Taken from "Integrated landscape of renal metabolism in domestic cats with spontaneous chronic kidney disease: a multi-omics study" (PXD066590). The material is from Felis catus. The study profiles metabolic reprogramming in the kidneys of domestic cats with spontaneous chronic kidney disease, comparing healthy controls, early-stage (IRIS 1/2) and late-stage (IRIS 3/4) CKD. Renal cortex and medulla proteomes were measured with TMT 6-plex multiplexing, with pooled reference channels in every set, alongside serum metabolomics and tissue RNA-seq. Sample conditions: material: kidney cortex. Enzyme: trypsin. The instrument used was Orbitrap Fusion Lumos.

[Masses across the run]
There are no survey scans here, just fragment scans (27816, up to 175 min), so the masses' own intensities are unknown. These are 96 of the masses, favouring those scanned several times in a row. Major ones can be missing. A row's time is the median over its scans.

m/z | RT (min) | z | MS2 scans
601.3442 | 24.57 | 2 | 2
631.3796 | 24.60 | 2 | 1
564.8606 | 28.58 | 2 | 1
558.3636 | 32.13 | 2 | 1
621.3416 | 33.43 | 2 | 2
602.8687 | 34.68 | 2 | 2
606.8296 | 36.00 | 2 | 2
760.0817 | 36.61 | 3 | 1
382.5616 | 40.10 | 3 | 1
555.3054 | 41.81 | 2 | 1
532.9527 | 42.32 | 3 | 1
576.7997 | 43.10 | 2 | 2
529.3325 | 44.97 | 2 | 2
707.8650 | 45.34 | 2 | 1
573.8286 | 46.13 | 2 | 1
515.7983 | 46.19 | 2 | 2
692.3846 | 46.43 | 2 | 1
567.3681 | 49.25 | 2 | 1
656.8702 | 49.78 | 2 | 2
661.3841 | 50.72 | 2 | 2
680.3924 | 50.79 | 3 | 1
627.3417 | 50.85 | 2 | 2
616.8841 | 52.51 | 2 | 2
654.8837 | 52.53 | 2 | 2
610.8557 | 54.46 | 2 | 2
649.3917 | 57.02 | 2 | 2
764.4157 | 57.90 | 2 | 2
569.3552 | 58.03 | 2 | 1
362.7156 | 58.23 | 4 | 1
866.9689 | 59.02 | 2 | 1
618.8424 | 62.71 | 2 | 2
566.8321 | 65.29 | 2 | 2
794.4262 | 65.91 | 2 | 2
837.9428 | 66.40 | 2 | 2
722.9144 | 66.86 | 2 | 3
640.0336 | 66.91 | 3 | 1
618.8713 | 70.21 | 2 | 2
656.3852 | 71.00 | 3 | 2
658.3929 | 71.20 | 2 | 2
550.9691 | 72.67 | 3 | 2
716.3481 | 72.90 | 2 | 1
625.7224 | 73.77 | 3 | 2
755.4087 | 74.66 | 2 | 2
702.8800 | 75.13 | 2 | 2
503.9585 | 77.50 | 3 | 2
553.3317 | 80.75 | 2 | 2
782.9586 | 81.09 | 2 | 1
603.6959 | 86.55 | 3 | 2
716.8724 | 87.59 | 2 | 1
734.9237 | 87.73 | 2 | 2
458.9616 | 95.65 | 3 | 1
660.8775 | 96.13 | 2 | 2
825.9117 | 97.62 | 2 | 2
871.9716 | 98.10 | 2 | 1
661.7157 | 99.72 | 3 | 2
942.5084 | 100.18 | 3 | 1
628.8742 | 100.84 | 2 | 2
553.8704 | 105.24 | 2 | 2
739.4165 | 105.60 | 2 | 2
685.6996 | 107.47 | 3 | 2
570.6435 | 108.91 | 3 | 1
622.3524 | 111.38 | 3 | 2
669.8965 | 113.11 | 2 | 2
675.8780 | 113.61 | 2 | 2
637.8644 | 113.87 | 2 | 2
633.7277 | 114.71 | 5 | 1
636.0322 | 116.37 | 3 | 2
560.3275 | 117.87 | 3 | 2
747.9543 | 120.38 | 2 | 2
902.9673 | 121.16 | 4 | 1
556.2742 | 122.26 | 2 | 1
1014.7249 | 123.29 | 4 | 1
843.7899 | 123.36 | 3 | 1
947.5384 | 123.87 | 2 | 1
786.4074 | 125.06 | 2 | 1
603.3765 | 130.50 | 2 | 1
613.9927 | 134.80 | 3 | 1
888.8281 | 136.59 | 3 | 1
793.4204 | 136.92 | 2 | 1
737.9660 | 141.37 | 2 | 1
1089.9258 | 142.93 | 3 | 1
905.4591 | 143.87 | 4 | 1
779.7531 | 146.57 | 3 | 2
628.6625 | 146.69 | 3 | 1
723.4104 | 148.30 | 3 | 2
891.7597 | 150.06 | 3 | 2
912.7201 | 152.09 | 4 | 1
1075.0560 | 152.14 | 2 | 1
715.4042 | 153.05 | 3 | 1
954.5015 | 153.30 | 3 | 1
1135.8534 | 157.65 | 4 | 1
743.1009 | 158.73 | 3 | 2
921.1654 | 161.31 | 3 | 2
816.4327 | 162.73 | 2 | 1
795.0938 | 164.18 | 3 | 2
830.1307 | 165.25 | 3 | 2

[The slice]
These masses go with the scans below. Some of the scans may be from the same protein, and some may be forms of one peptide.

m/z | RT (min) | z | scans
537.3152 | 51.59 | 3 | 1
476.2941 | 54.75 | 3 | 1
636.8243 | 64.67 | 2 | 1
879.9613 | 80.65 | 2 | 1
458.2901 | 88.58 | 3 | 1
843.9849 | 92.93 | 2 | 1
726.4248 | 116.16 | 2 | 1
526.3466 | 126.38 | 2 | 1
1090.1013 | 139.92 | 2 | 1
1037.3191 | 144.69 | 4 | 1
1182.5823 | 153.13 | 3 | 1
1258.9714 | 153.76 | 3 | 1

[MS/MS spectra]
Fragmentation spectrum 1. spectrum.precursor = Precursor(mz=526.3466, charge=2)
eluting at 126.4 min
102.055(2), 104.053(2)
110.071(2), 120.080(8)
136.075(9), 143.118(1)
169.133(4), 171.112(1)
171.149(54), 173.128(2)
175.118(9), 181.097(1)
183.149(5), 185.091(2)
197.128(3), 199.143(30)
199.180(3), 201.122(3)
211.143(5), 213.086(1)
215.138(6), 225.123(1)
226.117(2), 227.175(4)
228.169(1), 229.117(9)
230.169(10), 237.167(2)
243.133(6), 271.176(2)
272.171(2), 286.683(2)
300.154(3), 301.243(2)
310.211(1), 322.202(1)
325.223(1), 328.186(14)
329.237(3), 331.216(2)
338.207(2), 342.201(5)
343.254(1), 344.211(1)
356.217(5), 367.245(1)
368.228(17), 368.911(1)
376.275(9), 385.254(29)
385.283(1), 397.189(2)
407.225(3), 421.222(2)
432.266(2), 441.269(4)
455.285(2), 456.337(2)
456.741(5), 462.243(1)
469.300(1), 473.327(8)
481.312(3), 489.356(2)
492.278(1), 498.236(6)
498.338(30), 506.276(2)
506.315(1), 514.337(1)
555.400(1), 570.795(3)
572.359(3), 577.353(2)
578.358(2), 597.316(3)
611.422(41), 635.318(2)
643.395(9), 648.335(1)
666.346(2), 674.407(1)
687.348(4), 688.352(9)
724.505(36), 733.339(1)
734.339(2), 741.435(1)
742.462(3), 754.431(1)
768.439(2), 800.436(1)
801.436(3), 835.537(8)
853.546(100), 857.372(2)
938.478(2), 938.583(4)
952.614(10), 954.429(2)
Ranked matches:
#1 VVELLLPIR, firm, 99%
From: Tetratricopeptide repeat protein 38 (TTC38, A0ABI8A2M0)
What each peak is:
175.118 y1
385.254 y3
498.338 y4
611.422 y5
724.505 y6
853.546 y7
952.614 y8
199.143 b2
328.186 b3
441.269 b4
271.176 y2-NH3
367.245 y3-H2O
368.228 y3-NH3
481.312 y4-NH3
835.537 y7-H2O
171.149 a2
183.149 internal-LP-CO
199.180 internal-LL-CO
201.122 internal-VE-CO
211.143 internal-LP
215.138 internal-EL-CO
225.123 internal-EL-H2O
227.175 internal-LL
229.117 internal-VE
243.133 internal-EL
338.207 internal-ELL-H2O
342.201 internal-VEL
356.217 internal-ELL
455.285 internal-VELL
469.300 internal-ELLL
102.055 Imm-E

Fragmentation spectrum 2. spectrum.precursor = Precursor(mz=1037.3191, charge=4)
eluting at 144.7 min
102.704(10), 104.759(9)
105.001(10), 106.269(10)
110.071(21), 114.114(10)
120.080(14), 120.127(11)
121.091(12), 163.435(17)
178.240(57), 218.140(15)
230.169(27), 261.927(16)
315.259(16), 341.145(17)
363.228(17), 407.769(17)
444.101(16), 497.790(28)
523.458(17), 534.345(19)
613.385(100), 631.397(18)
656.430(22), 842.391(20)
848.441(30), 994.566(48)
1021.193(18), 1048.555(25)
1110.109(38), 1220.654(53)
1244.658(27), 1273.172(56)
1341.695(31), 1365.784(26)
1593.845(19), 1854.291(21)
Ranked matches:
#1 (ac)-AAAK(tmt)PENLSLVVHGPGDLRLENYPIPEPGPNEVLLR, good, 90%
From: Sorbitol dehydrogenase (SORD, A0ABI8A7R5)
What each peak is:
994.566 y9
497.790 y9 2+
1220.654 y11
1593.845 y14
1110.109 y19 2+
1244.658 y22 2+
1273.172 y23 2+
1341.695 y24 2+
613.385 b4
1365.784 b11
341.145 internal-PEN
110.071 Imm-H
230.169 whole tag

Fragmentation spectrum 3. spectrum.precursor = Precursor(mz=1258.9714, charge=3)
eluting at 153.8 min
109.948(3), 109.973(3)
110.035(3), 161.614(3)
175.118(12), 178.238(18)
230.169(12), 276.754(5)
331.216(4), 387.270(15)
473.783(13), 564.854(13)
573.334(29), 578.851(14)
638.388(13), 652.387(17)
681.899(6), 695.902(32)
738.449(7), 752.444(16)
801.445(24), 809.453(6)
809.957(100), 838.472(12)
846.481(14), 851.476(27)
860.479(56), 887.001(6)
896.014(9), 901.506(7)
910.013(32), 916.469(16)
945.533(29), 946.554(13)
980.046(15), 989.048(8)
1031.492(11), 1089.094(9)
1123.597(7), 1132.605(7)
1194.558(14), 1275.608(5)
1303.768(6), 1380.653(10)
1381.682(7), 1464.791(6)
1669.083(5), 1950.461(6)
Ranked matches:
#1 (tmt)-TEEK(tmt)PIFSLDTVASAESMSVYDDIDADVLR, firm, 99%
From: ATP synthase subunit gamma (ATP5F1C, A0ABI7YGW2)
What each peak is:
175.118 y1
387.270 y3
573.334 y5
801.445 y7
916.469 y8
1031.492 y9
1194.558 y10
1380.653 y12
331.216 b1
946.554 b4
473.783 b4 2+
578.851 b6 2+
1303.768 b7
652.387 b7 2+
695.902 b8 2+
752.444 b9 2+
809.957 b10 2+
860.479 b11 2+
910.013 b12 2+
945.533 b13 2+
989.048 b14 2+
1089.094 b16 2+
1132.605 b17 2+
1275.608 y11-H2O
851.476 b11-H2O 2+
901.506 b12-NH3 2+
980.046 b14-H2O 2+
1123.597 b17-H2O 2+
230.169 whole tag

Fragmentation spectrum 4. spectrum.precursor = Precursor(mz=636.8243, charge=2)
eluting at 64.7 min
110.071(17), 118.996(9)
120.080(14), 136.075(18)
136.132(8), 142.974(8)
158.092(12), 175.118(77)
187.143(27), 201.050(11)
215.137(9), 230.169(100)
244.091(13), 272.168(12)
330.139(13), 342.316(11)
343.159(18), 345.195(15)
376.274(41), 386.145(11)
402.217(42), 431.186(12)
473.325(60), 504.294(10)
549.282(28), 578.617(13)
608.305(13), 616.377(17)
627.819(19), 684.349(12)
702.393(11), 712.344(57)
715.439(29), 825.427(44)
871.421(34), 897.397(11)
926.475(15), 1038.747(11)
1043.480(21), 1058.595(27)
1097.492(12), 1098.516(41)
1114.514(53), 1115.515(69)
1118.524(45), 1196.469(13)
Ranked matches:
#1 (tmt)-GDFYITGDR, firm, 98%
From: medium-chain acyl-CoA ligase (ACSM3, A0ABI7Z5K8)
What each peak is:
175.118 y1
871.421 y7
402.217 b2
549.282 b3
712.344 b4
825.427 b5
926.475 b6
1098.516 b8
158.092 y1-NH3
330.139 y3-NH3
431.186 y4-NH3
684.349 a4
627.819 p-H2O 2+
120.080 Imm-F
136.075 Imm-Y
230.169 whole tag

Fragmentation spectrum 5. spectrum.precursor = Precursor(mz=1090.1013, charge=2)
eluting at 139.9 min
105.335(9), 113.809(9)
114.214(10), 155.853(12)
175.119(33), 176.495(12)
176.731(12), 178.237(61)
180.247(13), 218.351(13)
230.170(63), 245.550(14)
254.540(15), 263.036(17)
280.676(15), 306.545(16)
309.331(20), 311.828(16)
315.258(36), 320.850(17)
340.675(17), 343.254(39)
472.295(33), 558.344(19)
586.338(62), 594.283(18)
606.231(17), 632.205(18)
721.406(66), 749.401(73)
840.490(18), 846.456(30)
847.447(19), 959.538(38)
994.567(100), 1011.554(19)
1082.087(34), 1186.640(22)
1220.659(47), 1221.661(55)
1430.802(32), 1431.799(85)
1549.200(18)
Ranked matches:
#1 (tmt)-LENYPIPEPGPNEVLLR, firm, 99%
From: Sorbitol dehydrogenase (SORD, A0ABI8A7R5)
What each peak is:
175.119 y1
840.490 y7
994.567 y9
1220.659 y11
1430.802 y13
343.254 b1
472.295 b2
586.338 b3
749.401 b4
846.456 b5
959.538 b6
315.258 a1
558.344 a3
721.406 a4
594.283 internal-PGPNEV
230.170 whole tag
1221.661 y11 13C

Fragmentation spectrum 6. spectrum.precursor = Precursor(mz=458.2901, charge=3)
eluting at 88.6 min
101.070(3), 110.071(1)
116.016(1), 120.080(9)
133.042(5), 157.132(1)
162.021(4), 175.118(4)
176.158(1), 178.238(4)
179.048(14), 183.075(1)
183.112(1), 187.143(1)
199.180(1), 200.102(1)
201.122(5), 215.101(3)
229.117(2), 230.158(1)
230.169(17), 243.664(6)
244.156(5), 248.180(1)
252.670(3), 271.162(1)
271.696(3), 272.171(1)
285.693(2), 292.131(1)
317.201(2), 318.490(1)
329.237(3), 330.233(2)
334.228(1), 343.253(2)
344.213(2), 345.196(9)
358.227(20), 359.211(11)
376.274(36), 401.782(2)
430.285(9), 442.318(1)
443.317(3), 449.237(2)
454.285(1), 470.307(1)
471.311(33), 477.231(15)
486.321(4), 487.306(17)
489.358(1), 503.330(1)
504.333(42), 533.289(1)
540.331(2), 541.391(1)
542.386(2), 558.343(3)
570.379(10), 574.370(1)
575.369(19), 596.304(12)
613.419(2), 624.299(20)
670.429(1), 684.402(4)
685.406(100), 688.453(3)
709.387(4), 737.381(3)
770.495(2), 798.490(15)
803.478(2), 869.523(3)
Ranked matches:
#1 (tmt)-IQVLDAQK(tmt), speculative, 35%
#2 (tmt)-IQVLADQK(tmt), speculative, 20%
These differ by one swap of neighbours.
What each peak is for the first candidate:
376.274 y1
504.333 y2
252.670 y2 2+
575.369 y3
803.478 y5
343.253 b1
471.311 b2
570.379 b3
798.490 b5
869.523 b6
486.321 y2-H2O
487.306 y2-NH3
244.156 y2-NH3 2+
558.343 y3-NH3
454.285 b2-NH3
443.317 a2
542.386 a3
770.495 a5
101.070 Imm-Q
230.169 whole tag

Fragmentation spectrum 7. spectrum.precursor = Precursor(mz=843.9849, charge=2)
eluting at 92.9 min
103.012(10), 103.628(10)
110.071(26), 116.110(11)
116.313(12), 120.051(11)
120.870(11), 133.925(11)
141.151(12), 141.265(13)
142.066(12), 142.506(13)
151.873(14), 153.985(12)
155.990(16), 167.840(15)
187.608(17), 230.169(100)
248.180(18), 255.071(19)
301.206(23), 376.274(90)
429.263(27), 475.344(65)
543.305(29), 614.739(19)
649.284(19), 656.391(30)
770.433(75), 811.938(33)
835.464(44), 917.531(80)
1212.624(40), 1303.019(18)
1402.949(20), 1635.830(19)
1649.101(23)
Ranked matches:
#1 (tmt)-AQNLNPMVDVK(tmt), firm, 99%
From: SUMO-activating enzyme subunit 1 (SAE1, A0ABI8AEC6)
What each peak is:
376.274 y1
475.344 y2
917.531 y6
301.206 b1
429.263 b2
543.305 b3
656.391 b4
770.433 b5
1212.624 b9
835.464 p-NH3 2+
230.169 whole tag

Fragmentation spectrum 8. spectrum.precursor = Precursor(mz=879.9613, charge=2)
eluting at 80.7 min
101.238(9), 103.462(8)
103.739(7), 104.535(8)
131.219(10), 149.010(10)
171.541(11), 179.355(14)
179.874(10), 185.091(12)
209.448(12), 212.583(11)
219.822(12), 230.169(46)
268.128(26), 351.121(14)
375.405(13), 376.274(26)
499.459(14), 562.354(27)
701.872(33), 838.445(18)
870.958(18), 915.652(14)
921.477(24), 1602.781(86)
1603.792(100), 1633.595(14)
Ranked matches:
#1 (ac)-AATAPLRDC(cam)QAWK(tmt), good, 90%
From: Tetratricopeptide repeat protein 38 (TTC38, A0ABI8A2M0)
What each peak is:
376.274 y1
562.354 y2
921.477 y5
701.872 y9 2+
185.091 b2
838.445 b8
268.128 b3-H2O
870.958 p-H2O 2+
230.169 whole tag

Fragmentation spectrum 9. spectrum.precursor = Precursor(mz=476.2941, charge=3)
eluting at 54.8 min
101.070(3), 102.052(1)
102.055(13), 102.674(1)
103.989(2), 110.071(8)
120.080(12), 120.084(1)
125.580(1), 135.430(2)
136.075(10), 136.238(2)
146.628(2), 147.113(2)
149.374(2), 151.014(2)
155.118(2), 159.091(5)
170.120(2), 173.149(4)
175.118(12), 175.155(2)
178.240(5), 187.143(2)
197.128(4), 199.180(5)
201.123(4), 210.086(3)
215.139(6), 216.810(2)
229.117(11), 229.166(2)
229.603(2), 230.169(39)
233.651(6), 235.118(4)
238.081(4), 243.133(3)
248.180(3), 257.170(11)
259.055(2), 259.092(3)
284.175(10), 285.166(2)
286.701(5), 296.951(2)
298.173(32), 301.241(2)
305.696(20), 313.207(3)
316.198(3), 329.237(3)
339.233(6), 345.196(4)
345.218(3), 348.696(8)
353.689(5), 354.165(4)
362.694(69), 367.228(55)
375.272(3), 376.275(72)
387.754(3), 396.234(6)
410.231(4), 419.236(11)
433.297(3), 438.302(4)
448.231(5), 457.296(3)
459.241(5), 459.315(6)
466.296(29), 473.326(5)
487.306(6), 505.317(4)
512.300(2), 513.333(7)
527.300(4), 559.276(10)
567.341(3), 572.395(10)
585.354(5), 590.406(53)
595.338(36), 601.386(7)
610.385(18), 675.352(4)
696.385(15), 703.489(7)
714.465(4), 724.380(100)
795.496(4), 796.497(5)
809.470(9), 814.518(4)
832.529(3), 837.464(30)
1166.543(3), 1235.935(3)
Ranked matches:
#1 (tmt)-HVEELLTK(tmt), firm, 99%
From: Nucleoprotein TPR (TPR, A0ABI7WAT2)
What each peak is:
376.275 y1
590.406 y3
703.489 y4
832.529 y5
367.228 b1
466.296 b2
233.651 b2 2+
595.338 b3
298.173 b3 2+
724.380 b4
362.694 b4 2+
837.464 b5
419.236 b5 2+
459.315 y2-H2O
572.395 y3-H2O
286.701 y3-H2O 2+
814.518 y5-H2O
353.689 b4-H2O 2+
410.231 b5-H2O 2+
339.233 a1
438.302 a2
567.341 a3
696.385 a4
809.470 a5
187.143 internal-LT-CO
197.128 internal-LT-H2O
201.123 internal-VE-CO
215.139 internal-LT
229.117 internal-VE
243.133 internal-EL
259.092 internal-EE
102.055 Imm-E
110.071 Imm-H
230.169 whole tag

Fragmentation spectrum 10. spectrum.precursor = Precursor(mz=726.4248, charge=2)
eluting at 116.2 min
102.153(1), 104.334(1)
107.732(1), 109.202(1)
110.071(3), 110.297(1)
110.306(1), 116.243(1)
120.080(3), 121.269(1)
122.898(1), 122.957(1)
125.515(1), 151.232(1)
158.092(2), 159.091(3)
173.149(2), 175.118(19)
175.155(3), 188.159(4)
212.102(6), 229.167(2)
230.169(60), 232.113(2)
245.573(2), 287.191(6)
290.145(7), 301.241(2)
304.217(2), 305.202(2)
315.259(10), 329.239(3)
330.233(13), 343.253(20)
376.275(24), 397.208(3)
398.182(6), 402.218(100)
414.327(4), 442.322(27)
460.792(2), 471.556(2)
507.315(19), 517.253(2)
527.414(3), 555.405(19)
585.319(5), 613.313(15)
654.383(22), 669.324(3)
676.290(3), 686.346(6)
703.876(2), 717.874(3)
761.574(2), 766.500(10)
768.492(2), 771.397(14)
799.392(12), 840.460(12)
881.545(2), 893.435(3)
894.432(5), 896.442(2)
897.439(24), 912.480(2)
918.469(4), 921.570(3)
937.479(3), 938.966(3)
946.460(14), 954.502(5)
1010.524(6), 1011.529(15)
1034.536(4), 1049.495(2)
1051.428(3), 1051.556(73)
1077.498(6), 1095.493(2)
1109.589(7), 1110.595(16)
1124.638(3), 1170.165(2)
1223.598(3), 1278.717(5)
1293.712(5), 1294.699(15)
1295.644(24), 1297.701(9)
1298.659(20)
Ranked matches:
#1 (tmt)-LVLPNPGLEDR, firm, 99%
From: Transporter (SLC6A19, A0ABI7VQ51)
What each peak is:
175.118 y1
290.145 y2
686.346 y6
897.439 y8
1010.524 y9
1109.589 y10
343.253 b1
442.322 b2
555.405 b3
766.500 b5
158.092 y1-NH3
669.324 y6-NH3
315.259 a1
414.327 a2
527.414 a3
397.208 internal-PGLE
230.169 whole tag
Probably mixed in: (tmt)-GDPNWFMK(tmt) [z=2] - y1 376.275, b2 402.218, y2 507.315, b4 613.313, y3 654.383, b5 799.392, y4 840.460, b6 946.460, y5 954.502, y6 1051.556, b7 1077.498

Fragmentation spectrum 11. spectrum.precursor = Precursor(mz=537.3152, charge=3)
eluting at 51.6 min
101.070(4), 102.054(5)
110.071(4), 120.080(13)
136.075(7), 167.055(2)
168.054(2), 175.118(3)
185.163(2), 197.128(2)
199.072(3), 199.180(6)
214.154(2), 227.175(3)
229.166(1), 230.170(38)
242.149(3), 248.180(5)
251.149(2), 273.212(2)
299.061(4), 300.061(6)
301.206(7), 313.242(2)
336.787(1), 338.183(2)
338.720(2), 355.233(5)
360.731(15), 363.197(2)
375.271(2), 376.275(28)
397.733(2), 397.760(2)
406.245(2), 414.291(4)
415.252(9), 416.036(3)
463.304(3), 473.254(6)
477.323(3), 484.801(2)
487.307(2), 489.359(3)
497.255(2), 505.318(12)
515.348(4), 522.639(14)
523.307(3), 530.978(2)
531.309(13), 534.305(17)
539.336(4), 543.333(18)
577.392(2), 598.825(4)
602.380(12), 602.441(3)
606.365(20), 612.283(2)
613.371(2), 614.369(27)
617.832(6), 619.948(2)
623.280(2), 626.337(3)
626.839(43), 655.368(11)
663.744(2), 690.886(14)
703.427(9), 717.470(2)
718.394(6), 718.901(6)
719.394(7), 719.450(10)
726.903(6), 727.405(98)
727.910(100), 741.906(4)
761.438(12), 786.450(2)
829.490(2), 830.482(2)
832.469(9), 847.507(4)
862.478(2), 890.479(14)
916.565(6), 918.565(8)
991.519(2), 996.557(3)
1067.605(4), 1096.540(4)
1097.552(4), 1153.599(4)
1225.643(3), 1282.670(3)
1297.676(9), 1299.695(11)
Ranked matches:
#1 (tmt)-ALEAFETSRK(tmt), firm, 99%
From: Sorbitol dehydrogenase (SORD, A0ABI8A7R5)
What each peak is:
376.275 y1
360.731 y4 2+
996.557 y6
1067.605 y7
534.305 y7 2+
598.825 y8 2+
655.368 y9 2+
301.206 b1
414.291 b2
543.333 b3
614.369 b4
761.438 b5
890.479 b6
991.519 b7
617.832 b9 2+
602.380 y3-NH3
703.427 y4-NH3
832.469 y5-NH3
273.212 a1
531.309 p-H2O 3+
102.054 Imm-E
120.080 Imm-F
230.170 whole tag

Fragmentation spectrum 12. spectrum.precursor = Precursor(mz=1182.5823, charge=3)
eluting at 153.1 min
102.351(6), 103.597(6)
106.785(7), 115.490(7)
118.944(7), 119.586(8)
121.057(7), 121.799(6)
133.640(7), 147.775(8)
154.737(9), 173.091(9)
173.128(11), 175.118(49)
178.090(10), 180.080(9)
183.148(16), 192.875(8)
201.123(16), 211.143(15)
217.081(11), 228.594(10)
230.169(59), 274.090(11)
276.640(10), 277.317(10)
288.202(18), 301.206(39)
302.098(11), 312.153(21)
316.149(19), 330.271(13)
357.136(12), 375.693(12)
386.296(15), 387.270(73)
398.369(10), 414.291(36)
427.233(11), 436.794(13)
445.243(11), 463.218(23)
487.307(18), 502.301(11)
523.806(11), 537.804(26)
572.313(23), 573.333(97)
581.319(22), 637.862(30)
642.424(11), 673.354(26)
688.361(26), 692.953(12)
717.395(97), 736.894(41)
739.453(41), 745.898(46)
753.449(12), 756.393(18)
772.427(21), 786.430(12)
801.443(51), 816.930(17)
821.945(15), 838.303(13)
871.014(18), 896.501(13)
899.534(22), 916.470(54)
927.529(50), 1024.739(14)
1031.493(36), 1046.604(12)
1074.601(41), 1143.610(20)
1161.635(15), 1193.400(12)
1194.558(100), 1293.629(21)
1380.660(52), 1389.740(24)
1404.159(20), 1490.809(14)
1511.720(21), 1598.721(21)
Against scan 3, the neutral mass is about 229.17 Da lighter. Shared peaks include scan 3's y1, y3, y5, y7, y8, y9, y10 and y12. Shifted by that mass, divided by the ion's charge: scan 3's b4 to 717.395, b7 to 1074.601, b7 2+ to 537.804, b8 2+ to 581.319, b9 2+ to 637.862.
Ranked matches:
#1 TEEK(tmt)PIFSLDTVASAESMSVYDDIDADVLR, firm, 99%
From: ATP synthase subunit gamma (ATP5F1C, A0ABI7YGW2)
What each peak is:
175.118 y1
288.202 y2
387.270 y3
502.301 y4
573.333 y5
688.361 y6
801.443 y7
916.470 y8
1031.493 y9
1194.558 y10
1293.629 y11
1380.660 y12
1598.721 y14
717.395 b4
927.529 b6
1074.601 b7
537.804 b7 2+
1161.635 b8
581.319 b8 2+
637.862 b9 2+
1389.740 b10
745.898 b11 2+
572.313 b8-H2O 2+
736.894 b11-H2O 2+
786.430 b12-H2O 2+
821.945 b13-H2O 2+
899.534 a6
1046.604 a7
173.128 internal-SL-CO
183.148 internal-PI-CO
201.123 internal-SL
211.143 internal-PI
217.081 internal-DT
302.098 internal-DAD
316.149 internal-SLD
445.243 internal-PIFS
463.218 internal-FSLD
487.307 internal-EK(tmt)
673.354 internal-PIFSLD
230.169 whole tag

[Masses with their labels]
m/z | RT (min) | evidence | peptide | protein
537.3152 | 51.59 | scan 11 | (tmt)-ALEAFETSRK(tmt) | SORD
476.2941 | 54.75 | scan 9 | (tmt)-HVEELLTK(tmt) | TPR
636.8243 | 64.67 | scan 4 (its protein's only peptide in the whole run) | (tmt)-GDFYITGDR | ACSM3 (rests on one peptide)
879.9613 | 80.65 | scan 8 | (ac)-AATAPLRDC(cam)QAWK(tmt) | TTC38
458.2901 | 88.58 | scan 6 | (tmt)-IQVLDAQK(tmt) (only a guess) | -
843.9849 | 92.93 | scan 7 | (tmt)-AQNLNPMVDVK(tmt) | SAE1
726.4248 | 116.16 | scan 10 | (tmt)-LVLPNPGLEDR | SLC6A19
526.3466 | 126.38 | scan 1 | VVELLLPIR | TTC38
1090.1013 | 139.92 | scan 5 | (tmt)-LENYPIPEPGPNEVLLR | SORD
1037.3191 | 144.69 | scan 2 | (ac)-AAAK(tmt)PENLSLVVHGPGDLRLENYPIPEPGPNEVLLR | SORD
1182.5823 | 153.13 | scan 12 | TEEK(tmt)PIFSLDTVASAESMSVYDDIDADVLR | ATP5F1C
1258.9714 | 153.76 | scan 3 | (tmt)-TEEK(tmt)PIFSLDTVASAESMSVYDDIDADVLR | ATP5F1C

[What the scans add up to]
- Scans 1 and 8: 2 peptides of Tetratricopeptide repeat protein 38 (TTC38, A0ABI8A2M0). These scans cover residues 2-14 and 354-362 of its 429 residues.
- Scans 2, 5 and 11: 3 peptides of Sorbitol dehydrogenase (SORD, A0ABI8A7R5). These scans cover residues 2-37 and 330-339 of its 356 residues.